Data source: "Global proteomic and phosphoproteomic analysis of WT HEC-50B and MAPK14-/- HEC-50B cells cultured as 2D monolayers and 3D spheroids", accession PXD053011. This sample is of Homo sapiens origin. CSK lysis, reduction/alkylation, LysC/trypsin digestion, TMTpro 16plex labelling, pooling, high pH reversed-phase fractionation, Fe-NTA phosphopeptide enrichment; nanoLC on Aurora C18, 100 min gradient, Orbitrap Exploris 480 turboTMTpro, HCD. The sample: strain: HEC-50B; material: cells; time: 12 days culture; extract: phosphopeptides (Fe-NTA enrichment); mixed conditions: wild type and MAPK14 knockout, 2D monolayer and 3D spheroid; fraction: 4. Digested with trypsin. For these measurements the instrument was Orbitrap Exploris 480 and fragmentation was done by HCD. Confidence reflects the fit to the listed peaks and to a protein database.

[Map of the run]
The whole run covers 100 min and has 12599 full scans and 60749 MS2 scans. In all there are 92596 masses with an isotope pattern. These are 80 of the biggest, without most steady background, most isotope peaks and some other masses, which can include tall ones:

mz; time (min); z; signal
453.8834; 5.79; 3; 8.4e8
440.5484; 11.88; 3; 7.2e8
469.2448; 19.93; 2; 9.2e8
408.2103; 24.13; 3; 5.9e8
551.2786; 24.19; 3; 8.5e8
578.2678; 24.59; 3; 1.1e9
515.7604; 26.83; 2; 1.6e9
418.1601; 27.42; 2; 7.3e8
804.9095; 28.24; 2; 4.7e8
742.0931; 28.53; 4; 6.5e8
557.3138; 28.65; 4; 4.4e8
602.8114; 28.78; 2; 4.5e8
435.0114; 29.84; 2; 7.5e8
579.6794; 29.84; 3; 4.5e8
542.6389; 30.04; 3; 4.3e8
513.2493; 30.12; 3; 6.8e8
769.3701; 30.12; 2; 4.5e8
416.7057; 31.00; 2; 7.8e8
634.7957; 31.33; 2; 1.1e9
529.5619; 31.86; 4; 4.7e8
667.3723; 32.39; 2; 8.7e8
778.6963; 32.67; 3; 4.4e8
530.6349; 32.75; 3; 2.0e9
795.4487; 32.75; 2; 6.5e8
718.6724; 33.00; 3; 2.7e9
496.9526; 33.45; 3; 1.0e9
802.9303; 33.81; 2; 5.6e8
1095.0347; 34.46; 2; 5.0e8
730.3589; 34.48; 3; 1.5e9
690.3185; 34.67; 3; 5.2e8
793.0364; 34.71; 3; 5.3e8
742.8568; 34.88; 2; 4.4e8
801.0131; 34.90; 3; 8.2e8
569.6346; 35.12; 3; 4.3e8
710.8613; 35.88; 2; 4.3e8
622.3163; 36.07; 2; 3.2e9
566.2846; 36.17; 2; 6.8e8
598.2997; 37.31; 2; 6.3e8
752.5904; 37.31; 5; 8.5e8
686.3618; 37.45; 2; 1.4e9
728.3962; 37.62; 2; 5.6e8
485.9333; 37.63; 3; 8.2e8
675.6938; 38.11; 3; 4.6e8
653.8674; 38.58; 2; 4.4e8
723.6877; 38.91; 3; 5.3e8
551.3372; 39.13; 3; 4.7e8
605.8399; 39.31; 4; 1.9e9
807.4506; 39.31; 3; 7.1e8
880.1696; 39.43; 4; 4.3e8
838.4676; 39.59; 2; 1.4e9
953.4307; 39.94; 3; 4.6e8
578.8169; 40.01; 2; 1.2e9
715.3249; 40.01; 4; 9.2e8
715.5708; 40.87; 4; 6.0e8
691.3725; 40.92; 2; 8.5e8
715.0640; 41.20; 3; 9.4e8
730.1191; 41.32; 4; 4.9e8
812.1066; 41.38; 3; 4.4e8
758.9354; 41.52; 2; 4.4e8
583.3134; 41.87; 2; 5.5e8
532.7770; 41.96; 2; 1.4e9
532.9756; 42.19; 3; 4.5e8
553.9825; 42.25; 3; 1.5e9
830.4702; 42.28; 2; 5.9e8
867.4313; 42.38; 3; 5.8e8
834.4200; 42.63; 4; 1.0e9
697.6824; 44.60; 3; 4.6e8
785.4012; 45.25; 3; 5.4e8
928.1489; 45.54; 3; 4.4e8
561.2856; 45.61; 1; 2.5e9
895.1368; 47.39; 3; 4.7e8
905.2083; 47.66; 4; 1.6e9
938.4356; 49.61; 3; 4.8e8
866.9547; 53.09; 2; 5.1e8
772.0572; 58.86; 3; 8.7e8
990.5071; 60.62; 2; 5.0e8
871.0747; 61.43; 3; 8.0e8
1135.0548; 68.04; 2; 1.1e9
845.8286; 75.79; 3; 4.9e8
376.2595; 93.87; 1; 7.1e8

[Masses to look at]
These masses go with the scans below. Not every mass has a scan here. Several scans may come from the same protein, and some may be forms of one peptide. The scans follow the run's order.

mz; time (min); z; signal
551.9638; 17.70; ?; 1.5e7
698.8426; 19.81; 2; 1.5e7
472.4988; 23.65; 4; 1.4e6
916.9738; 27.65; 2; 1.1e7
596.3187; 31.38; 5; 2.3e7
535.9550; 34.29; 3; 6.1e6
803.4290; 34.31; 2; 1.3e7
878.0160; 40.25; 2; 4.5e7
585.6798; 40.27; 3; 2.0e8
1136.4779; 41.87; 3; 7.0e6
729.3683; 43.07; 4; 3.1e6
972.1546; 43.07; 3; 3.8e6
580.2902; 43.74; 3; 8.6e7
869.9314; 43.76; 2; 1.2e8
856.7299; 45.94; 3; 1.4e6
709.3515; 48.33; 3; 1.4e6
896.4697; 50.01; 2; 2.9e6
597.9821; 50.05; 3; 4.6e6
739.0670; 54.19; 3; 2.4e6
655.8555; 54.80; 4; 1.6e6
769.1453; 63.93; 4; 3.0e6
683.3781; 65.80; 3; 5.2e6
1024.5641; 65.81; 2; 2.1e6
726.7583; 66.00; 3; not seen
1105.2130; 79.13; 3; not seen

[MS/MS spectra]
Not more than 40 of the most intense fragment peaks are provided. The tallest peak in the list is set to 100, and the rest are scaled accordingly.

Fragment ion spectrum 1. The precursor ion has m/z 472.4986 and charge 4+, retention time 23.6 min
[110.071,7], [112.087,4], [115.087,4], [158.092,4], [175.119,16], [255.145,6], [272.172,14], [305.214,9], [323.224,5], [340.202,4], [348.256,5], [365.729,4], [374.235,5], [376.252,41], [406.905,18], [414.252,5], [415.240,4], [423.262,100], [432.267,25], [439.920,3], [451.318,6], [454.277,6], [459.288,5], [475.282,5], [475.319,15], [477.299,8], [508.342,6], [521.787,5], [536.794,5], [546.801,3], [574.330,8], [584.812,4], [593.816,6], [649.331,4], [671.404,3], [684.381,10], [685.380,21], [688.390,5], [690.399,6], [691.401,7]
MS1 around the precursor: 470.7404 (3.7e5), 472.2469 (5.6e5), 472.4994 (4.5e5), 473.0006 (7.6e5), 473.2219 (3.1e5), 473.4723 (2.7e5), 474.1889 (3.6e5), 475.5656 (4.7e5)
Marked peaks:
110.071	imm(H)
112.087	imm(R-NH3)
305.214	intact tag
348.256	a1
376.252	b1
451.318	y1
475.319	b2
508.342	y2
536.794	y7-H3PO4++
593.816	y8-H3PO4++
ID: (tmtpro)-AVQNSS(ph)RHDGK(tmtpro), probability 50% / (tmtpro)-AVQNS(ph)SRHDGK(tmtpro), probability 40%
Protein: Protein LYRIC (MTDH, Q86UE4)

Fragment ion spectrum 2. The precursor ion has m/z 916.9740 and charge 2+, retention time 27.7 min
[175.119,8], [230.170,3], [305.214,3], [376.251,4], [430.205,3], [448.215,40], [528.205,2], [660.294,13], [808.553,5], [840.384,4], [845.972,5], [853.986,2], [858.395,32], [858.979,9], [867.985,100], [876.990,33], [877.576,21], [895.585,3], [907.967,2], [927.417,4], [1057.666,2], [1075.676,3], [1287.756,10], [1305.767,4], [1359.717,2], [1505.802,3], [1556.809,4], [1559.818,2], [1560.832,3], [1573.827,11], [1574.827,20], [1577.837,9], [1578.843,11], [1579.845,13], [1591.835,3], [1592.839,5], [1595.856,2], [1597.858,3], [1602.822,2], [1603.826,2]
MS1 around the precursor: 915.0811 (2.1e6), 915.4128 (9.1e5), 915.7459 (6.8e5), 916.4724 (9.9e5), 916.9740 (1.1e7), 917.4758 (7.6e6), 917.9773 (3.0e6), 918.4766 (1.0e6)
Marked peaks:
175.119	y1
305.214	intact tag
376.251	b1
430.205	y4-H2O
448.215	y4
660.294	y6
808.553	b2
840.384	y8-H2O
858.395	y8
867.985	prec-H3PO4++
877.576	b3-H3PO4
907.967	prec-H2O++
927.417	y9-H3PO4
1075.676	b5-H3PO4
1287.756	b7-H3PO4
1359.717	y10-H3PO4
ID: (tmtpro)-AK(tmtpro)S(ph)PTPDGSER, probability 75% / (tmtpro)-AK(tmtpro)SPT(ph)PDGSER, probability 20%
Protein: YTH domain-containing protein 1 (YTHDC1, Q96MU7)

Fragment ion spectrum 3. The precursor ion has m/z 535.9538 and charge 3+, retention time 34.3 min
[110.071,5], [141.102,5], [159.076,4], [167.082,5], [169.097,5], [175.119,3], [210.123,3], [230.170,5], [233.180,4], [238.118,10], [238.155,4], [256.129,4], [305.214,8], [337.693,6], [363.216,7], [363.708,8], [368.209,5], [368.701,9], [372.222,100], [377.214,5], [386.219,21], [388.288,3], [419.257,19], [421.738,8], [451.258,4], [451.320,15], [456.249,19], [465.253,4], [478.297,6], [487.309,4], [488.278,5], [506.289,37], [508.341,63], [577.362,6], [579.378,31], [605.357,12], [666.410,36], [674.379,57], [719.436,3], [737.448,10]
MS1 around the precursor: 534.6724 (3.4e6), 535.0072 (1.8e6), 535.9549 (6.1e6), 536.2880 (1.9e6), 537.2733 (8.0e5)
Marked peaks:
141.102	internal PA-CO
159.076	internal AS
169.097	internal PA
238.118	internal PAS-H2O
256.129	internal PAS
305.214	intact tag
419.257	b1
451.320	y1
478.297	a2
488.278	b2-H2O
506.289	b2
508.341	y2
577.362	a3
579.378	y3
605.357	b3
666.410	y4
674.379	b4-H3PO4
719.436	y5-H2O
737.448	y5
ID: (tmtpro)-NSVS(ph)PASAGK(tmtpro), probability 99%
Protein: Protein LYRIC (MTDH, Q86UE4)

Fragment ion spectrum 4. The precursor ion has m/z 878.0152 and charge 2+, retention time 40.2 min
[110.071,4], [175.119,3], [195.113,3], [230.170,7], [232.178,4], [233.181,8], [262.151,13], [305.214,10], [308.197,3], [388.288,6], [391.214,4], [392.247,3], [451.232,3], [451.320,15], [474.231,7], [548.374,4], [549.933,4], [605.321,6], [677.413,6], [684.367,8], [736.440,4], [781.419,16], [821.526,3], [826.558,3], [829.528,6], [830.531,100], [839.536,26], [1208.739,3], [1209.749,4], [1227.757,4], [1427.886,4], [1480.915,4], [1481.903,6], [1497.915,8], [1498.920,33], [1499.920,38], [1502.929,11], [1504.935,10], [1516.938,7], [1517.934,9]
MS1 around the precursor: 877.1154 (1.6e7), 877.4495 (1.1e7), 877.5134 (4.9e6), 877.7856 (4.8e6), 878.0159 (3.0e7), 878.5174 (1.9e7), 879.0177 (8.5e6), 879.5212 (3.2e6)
Marked peaks:
305.214	intact tag
392.247	b1
451.320	y1
ID: (tmtpro)-SK(tmtpro)AS(ph)LEK(tmtpro), probability 85% / (tmtpro)-S(ph)K(tmtpro)ASLEK(tmtpro), probability 5%
Protein: Monocarboxylate transporter 1 (SLC16A1, P53985)

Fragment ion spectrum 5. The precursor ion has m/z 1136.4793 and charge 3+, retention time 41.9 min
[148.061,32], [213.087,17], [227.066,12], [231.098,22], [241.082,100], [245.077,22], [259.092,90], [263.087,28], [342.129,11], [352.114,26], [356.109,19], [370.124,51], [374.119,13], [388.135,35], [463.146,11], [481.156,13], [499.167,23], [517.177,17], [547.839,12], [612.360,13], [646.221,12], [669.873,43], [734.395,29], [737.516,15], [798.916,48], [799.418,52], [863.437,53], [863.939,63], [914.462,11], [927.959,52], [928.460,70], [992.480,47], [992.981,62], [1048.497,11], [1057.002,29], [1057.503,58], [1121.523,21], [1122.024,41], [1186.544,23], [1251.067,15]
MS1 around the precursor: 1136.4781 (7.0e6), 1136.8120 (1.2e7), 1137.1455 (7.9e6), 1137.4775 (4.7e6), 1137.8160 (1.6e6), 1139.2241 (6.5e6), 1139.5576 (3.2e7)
Marked peaks:
148.061	y1
245.077	y2-H2O
263.087	y2
370.124	internal EEE-H2O
374.119	y3-H2O
388.135	internal EEE
517.177	internal EEEE
547.839	b4++
612.360	b5++
669.873	b6++
734.395	b7++
737.516	b1
798.916	b8++
799.418	b8++ 13C
863.437	b9++
863.939	b9++ 13C
927.959	b10++
928.460	b10++ 13C
992.480	b11++
992.981	b11++ 13C
1048.497	b12-NH3++
1057.002	b12++
1057.503	b12++ 13C
1121.523	b13++
1122.024	b13++ 13C
ID: (tmtpro)-K(tmtpro)VEEEDEEEEEEEEEEEEEEDE, probability 99%
Protein: High mobility group protein B3 (HMGB3, O15347)

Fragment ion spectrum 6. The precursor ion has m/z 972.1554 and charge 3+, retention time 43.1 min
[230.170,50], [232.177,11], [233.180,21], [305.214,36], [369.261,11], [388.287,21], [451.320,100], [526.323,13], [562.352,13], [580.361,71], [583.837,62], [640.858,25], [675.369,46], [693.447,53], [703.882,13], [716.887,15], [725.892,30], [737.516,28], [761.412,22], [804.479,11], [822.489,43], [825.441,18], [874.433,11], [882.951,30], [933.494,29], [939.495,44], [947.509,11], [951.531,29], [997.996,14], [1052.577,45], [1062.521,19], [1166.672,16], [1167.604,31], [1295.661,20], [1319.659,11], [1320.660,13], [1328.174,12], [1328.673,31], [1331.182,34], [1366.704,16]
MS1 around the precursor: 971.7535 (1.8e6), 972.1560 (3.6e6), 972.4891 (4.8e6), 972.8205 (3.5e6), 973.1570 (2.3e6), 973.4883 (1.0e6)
Marked peaks:
305.214	intact tag
369.261	b1++
451.320	y1
526.323	b4++
562.352	y2-H2O
580.361	y2
583.837	b5++
640.858	b6++
675.369	b7-H3PO4++
693.447	y3
725.892	b8-H3PO4++
737.516	b1
761.412	b9-H3PO4++
804.479	y4-H2O
822.489	y4
825.441	b10-H3PO4++
874.433	b10++
882.951	b11-H3PO4++
939.495	prec-H3PO4+++
951.531	y5
997.996	b13-H3PO4++
1052.577	y6
1062.521	b14-H3PO4++
1166.672	b5
1167.604	y7
1295.661	y8
1366.704	y9
ID: (tmtpro)-K(tmtpro)QGEDNS(ph)TAQDTEELEK(tmtpro), probability 95%
Protein: Protein LYRIC (MTDH, Q86UE4)

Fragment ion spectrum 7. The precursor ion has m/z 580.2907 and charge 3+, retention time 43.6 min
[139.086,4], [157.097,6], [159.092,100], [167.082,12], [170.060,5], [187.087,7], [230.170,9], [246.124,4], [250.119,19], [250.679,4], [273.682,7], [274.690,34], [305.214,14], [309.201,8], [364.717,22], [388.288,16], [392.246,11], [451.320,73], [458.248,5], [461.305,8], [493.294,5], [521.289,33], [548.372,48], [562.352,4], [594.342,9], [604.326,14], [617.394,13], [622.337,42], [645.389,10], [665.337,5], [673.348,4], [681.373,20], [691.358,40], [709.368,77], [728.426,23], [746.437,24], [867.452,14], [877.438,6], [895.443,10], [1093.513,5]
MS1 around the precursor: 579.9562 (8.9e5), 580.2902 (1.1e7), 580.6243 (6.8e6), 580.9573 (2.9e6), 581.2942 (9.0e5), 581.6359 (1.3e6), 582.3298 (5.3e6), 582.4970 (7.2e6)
Marked peaks:
159.092	imm(W)
274.690	y2++
305.214	intact tag
309.201	y3-H3PO4++
392.246	b1
451.320	y1
493.294	a2
521.289	b2
548.372	y2
594.342	a3
604.326	b3-H2O
617.394	y3-H3PO4
622.337	b3
681.373	a4
691.358	b4-H2O
709.368	b4
746.437	y4-H3PO4
867.452	a5
877.438	b5-H2O
895.443	b5
1093.513	b7-H3PO4
ID: (tmtpro)-SETSWES(ph)PK(tmtpro), probability 99%
Protein: Protein LYRIC (MTDH, Q86UE4)

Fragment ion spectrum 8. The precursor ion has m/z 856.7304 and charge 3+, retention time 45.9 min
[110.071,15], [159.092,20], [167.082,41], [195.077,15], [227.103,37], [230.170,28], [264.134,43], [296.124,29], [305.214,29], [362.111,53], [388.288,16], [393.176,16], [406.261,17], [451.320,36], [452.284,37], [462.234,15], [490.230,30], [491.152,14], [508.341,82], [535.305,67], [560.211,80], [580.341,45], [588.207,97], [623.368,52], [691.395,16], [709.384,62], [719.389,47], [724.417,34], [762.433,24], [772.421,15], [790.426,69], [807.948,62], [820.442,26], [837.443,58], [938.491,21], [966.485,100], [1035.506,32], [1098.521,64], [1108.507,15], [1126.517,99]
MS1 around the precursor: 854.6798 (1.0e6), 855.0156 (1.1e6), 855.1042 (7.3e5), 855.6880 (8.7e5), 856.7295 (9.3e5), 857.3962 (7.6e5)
Marked peaks:
159.092	imm(W)
305.214	intact tag
406.261	b1
451.320	y1
508.341	y2
535.305	b2
623.368	y3
691.395	a4
719.389	b4
724.417	y4
762.433	a5
772.421	b5-H2O
790.426	b5
820.442	y5-H2O
ID: (tmtpro)-TEPSAWSQDT(ph)GDANTN(deam)GK(tmtpro), probability 80% / other, probability 20%
Protein: Protein LYRIC (MTDH, Q86UE4), if the peptide is right

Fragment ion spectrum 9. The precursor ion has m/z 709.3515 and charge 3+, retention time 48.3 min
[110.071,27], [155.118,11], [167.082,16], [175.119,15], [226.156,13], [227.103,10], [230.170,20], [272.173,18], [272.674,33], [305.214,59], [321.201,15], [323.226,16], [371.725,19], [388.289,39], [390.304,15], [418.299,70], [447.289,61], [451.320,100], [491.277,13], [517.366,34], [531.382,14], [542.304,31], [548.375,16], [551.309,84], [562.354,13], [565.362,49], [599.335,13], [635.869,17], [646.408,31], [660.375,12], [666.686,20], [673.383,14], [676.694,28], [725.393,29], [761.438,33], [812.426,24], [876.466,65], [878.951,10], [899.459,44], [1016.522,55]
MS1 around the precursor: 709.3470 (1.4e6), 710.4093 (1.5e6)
Marked peaks:
305.214	intact tag
390.304	a1
418.299	b1
451.320	y1
517.366	b2
565.362	y2
646.408	b3
676.694	prec-H3PO4+++
725.393	y3
761.438	b4
812.426	y4
876.466	b5
899.459	y5
1016.522	b7-H3PO4
ID: (tmtpro)-IVEDDAS(ph)ISSC(cam)NK(tmtpro), probability 99%
Protein: Wings apart-like protein homolog (WAPL, Q7Z5K2)

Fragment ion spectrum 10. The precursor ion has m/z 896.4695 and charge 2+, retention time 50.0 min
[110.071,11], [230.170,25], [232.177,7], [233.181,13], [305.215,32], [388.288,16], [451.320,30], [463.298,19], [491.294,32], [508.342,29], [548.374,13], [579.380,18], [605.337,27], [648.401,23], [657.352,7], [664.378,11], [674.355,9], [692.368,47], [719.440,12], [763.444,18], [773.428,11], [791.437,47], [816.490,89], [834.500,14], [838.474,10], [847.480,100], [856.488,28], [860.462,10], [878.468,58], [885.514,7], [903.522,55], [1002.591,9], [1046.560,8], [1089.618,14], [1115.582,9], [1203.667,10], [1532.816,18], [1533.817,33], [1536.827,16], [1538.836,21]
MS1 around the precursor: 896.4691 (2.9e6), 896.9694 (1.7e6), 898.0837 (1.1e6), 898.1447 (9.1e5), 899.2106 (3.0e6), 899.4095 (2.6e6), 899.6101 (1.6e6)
Compared with scan 3, the neutral mass is about 186.08 Da heavier. Recurring here: scan 3's y1, y2 and y3. Shifted by that mass: that scan's b1 to 605.337 (b2 here), b2 to 692.368 (b3 here), b3 to 791.437 (b4 here).
Marked peaks:
305.215	intact tag
451.320	y1
463.298	a1
491.294	b1
508.342	y2
579.380	y3
605.337	b2
648.401	y4-H3PO4
664.378	a3
674.355	b3-H2O
692.368	b3
719.440	y5-H3PO4
763.444	a4
773.428	b4-H2O
791.437	b4
816.490	y6-H3PO4
847.480	prec-H3PO4++
860.462	b5-H2O
878.468	b5
903.522	y7-H3PO4
1002.591	y8-H3PO4
1046.560	b7
1089.618	y9-H3PO4
1115.582	b8-H3PO4
1203.667	y10-H3PO4
ID: (tmtpro)-WNSVSPAS(ph)AGK(tmtpro), probability 99%
Protein: Protein LYRIC (MTDH, Q86UE4)

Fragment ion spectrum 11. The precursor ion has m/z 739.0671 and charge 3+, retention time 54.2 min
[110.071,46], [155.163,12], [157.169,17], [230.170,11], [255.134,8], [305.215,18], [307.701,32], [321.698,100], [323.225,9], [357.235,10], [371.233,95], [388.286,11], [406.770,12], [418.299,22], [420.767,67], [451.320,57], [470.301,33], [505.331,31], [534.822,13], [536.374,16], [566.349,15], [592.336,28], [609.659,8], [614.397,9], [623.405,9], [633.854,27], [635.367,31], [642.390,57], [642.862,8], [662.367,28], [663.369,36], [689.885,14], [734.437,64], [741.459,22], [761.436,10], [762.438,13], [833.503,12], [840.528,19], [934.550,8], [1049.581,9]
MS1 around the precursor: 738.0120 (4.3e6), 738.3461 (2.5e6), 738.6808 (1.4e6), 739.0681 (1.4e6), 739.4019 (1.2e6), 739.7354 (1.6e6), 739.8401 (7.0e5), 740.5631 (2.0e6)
Marked peaks:
110.071	imm(H)
305.215	intact tag
321.698	b3++
371.233	b4++
418.299	b1
420.767	b5++
451.320	y1
470.301	b6++
505.331	b2
534.822	b7++
566.349	y2
592.336	b8++
614.397	a3
633.854	b9-H2O++
635.367	y3-H3PO4
642.390	b3
642.862	b9++
734.437	y4-H3PO4
741.459	b4
833.503	y5-H3PO4
840.528	b5
934.550	y6-H3PO4
1049.581	y7-H3PO4
ID: (tmtpro)-ISHVVVEDTVVS(ph)DK(tmtpro), probability 99%
Protein: Wings apart-like protein homolog (WAPL, Q7Z5K2)

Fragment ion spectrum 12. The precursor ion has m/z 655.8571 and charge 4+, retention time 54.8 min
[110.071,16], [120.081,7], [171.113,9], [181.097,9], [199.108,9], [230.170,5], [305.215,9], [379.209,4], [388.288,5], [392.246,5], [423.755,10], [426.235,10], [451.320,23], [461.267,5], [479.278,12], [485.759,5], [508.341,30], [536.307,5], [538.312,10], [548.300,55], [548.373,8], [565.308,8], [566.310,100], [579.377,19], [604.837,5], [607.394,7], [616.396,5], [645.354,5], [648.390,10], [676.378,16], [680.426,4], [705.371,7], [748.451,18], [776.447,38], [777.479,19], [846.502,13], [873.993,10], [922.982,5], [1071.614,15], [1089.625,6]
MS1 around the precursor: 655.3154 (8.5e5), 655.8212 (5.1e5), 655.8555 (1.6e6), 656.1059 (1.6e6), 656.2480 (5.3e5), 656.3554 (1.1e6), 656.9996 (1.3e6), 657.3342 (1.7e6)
Marked peaks:
110.071	imm(H)
171.113	internal PT-CO
181.097	internal PT-H2O
199.108	internal PT
305.215	intact tag
379.209	internal QLH
392.246	b1
423.755	y6-H3PO4++
426.235	internal PTVQ
451.320	y1
461.267	b2-H2O
479.278	b2
508.341	y2
536.307	y8-H3PO4++
538.312	a3
548.300	b3-H2O
566.310	b3
579.377	y3
604.837	y9-H3PO4++
645.354	b4-H2O
676.378	internal PTVQLH
680.426	y4
748.451	a5
776.447	b5
777.479	y5
846.502	y6-H3PO4
873.993	y14-H3PO4++
922.982	y14++
1071.614	y8-H3PO4
ID: (tmtpro)-SSSPLPTVQLHPQS(ph)PTAGK(tmtpro), probability 99%
Protein: Protocadherin-7 (PCDH7, O60245)

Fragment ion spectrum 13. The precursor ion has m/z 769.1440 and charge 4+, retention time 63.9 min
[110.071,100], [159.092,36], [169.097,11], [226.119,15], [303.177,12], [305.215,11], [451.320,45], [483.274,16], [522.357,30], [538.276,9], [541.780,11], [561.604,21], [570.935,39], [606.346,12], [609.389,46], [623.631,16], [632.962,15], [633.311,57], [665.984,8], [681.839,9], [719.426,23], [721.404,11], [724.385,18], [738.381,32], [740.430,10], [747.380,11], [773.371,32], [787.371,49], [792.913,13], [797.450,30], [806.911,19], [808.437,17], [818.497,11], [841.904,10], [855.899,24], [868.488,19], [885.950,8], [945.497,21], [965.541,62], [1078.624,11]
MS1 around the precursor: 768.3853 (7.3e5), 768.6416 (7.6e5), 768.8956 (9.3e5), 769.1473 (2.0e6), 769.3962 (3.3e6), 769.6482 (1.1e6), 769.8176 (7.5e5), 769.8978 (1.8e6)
Marked peaks:
110.071	imm(H)
159.092	imm(W)
169.097	internal PA
226.119	internal PAG
305.215	intact tag
451.320	y1
483.274	y7++
522.357	y2
541.780	b7++
570.935	b13+++
609.389	y3
632.962	b14+++
633.311	b10-H3PO4++
665.984	b15+++
681.839	b11-H3PO4++
721.404	b4
738.381	b12-H3PO4++
740.430	y4
787.371	b12++
797.450	y5
806.911	b13-H3PO4++
808.437	b5
855.899	b13++
868.488	y6
945.497	b6
965.541	y7
1078.624	y8
ID: (tmtpro)-LSSESHHGGS(ph)PIHWVLPAGMSAK(tmtpro), probability 99%
Protein: YTH domain-containing protein 1 (YTHDC1, Q96MU7)

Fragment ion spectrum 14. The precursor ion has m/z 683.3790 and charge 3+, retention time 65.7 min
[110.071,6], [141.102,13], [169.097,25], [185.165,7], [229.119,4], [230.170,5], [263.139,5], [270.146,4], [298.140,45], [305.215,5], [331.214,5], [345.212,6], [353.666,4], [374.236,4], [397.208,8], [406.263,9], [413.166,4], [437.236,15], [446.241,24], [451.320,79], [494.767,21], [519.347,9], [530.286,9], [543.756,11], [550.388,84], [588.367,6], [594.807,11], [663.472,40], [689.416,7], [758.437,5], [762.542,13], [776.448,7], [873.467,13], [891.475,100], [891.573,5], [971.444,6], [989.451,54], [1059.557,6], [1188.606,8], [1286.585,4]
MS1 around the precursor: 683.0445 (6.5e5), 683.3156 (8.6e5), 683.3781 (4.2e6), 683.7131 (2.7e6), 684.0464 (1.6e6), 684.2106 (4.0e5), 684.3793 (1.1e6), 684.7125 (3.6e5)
Marked peaks:
141.102	internal PA-CO
169.097	internal PA
229.119	internal EV
298.140	internal PAE
305.215	intact tag
397.208	internal PAEV
406.263	b1
413.166	internal DPAE
451.320	y1
519.347	b2
550.388	y2
588.367	b3-H3PO4
663.472	y3
689.416	b4-H3PO4
762.542	y4
776.448	b5-H3PO4
891.475	b6-H3PO4
971.444	b6-H2O
989.451	b6
1059.557	b8-H3PO4
1188.606	b9-H3PO4
1286.585	b9
ID: (tmtpro)-TIS(ph)TSDPAEVLVK(tmtpro), probability 85% / (tmtpro)-TIST(ph)SDPAEVLVK(tmtpro), probability 15%
Protein: Protein LYRIC (MTDH, Q86UE4)

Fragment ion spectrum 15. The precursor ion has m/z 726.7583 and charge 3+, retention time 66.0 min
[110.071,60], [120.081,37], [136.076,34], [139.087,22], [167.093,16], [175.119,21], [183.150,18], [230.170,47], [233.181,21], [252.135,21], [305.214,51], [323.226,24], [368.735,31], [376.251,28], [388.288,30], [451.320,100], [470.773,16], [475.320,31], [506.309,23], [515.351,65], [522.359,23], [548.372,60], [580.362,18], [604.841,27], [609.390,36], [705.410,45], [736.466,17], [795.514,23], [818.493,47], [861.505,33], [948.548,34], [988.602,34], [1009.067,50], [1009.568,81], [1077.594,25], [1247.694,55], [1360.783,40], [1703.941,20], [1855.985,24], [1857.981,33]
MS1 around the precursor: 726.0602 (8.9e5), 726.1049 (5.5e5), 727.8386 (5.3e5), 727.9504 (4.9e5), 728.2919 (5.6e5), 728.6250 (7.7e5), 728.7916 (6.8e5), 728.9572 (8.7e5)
Marked peaks:
305.214	intact tag
368.735	y3++
376.251	b1
451.320	y1
475.320	b2
548.372	a3
580.362	y2
705.410	b4
736.466	y3
818.493	b5
948.548	y5
988.602	b7
1077.594	y6
1247.694	y8
1360.783	y9
1703.941	y12
ID: (tmtpro)-AVTEILGIEPDREK(tmtpro), probability 99%
Protein: Translin (TSN, Q15631)

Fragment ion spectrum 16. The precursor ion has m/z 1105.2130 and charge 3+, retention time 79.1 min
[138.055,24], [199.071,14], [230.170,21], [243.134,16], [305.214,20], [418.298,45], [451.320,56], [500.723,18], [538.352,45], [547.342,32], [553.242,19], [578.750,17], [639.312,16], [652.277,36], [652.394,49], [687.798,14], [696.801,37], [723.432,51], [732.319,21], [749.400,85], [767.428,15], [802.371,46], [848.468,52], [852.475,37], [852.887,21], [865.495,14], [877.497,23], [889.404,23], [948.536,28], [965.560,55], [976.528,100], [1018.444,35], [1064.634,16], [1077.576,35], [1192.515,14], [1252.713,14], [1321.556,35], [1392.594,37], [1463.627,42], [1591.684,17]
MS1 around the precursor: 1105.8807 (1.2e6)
Marked peaks:
243.134	internal LE
305.214	intact tag
451.320	y1
538.352	y2
639.312	b3
652.394	y3
723.432	y4
802.371	b4
852.475	y5
889.404	b5
948.536	y6-NH3
965.560	y6
1018.444	b6
1064.634	y7
1192.515	b8
1252.713	y9
1321.556	b9
1392.594	b10
1463.627	b11
1591.684	b12
ID: (tmtpro)-C(cam)SSYSESSEAAQLEEVTSVLEANSK(tmtpro), probability 99%
Protein: Wings apart-like protein homolog (WAPL, Q7Z5K2)

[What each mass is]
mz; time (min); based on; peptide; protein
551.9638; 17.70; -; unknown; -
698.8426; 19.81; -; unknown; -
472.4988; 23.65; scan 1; (tmtpro)-AVQNSS(ph)RHDGK(tmtpro) (site uncertain); MTDH
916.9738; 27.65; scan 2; (tmtpro)-AK(tmtpro)S(ph)PTPDGSER (site uncertain); YTHDC1
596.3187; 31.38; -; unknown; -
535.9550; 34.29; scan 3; (tmtpro)-NSVS(ph)PASAGK(tmtpro); MTDH
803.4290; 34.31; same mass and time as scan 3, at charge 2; (tmtpro)-NSVS(ph)PASAGK(tmtpro); MTDH
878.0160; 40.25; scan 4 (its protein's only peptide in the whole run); (tmtpro)-SK(tmtpro)AS(ph)LEK(tmtpro) (site uncertain); SLC16A1 (rests on one peptide)
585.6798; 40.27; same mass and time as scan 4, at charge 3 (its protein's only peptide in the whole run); (tmtpro)-SK(tmtpro)AS(ph)LEK(tmtpro) (site uncertain); SLC16A1 (rests on one peptide)
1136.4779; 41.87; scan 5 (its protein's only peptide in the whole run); (tmtpro)-K(tmtpro)VEEEDEEEEEEEEEEEEEEDE; HMGB3 (rests on one peptide)
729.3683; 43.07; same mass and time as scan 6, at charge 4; (tmtpro)-K(tmtpro)QGEDNS(ph)TAQDTEELEK(tmtpro); MTDH
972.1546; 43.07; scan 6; (tmtpro)-K(tmtpro)QGEDNS(ph)TAQDTEELEK(tmtpro); MTDH
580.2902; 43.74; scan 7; (tmtpro)-SETSWES(ph)PK(tmtpro); MTDH
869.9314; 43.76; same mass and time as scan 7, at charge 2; (tmtpro)-SETSWES(ph)PK(tmtpro); MTDH
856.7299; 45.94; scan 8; (tmtpro)-TEPSAWSQDT(ph)GDANTN(deam)GK(tmtpro) (uncertain); MTDH, if the peptide is right
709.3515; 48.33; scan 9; (tmtpro)-IVEDDAS(ph)ISSC(cam)NK(tmtpro); WAPL
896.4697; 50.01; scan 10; (tmtpro)-WNSVSPAS(ph)AGK(tmtpro); MTDH
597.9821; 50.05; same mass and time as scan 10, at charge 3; (tmtpro)-WNSVSPAS(ph)AGK(tmtpro); MTDH
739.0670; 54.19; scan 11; (tmtpro)-ISHVVVEDTVVS(ph)DK(tmtpro); WAPL
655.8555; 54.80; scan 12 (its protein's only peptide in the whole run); (tmtpro)-SSSPLPTVQLHPQS(ph)PTAGK(tmtpro); PCDH7 (rests on one peptide)
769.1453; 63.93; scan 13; (tmtpro)-LSSESHHGGS(ph)PIHWVLPAGMSAK(tmtpro); YTHDC1
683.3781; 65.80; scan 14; (tmtpro)-TIS(ph)TSDPAEVLVK(tmtpro) (site uncertain); MTDH
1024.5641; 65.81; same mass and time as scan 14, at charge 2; (tmtpro)-TIS(ph)TSDPAEVLVK(tmtpro) (site uncertain); MTDH
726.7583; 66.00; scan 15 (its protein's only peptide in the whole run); (tmtpro)-AVTEILGIEPDREK(tmtpro); TSN (rests on one peptide)
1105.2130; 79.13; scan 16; (tmtpro)-C(cam)SSYSESSEAAQLEEVTSVLEANSK(tmtpro); WAPL

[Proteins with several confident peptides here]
- Scans 1, 3, 6, 7, 10 and 14: 6 peptides of Protein LYRIC (MTDH, Q86UE4). These scans cover residues 175-185, 304-314, 451-467, 492-504 and 562-570 of its 582 residues. Scan 8 may belong here too.
- Scans 2 and 13: 2 peptides of YTH domain-containing protein 1 (YTHDC1, Q96MU7). These scans cover residues 144-154 and 415-437 of its 727 residues.
- Scans 9, 11 and 16: 3 peptides of Wings apart-like protein homolog (WAPL, Q7Z5K2). These scans cover residues 94-132 and 150-162 of its 1190 residues.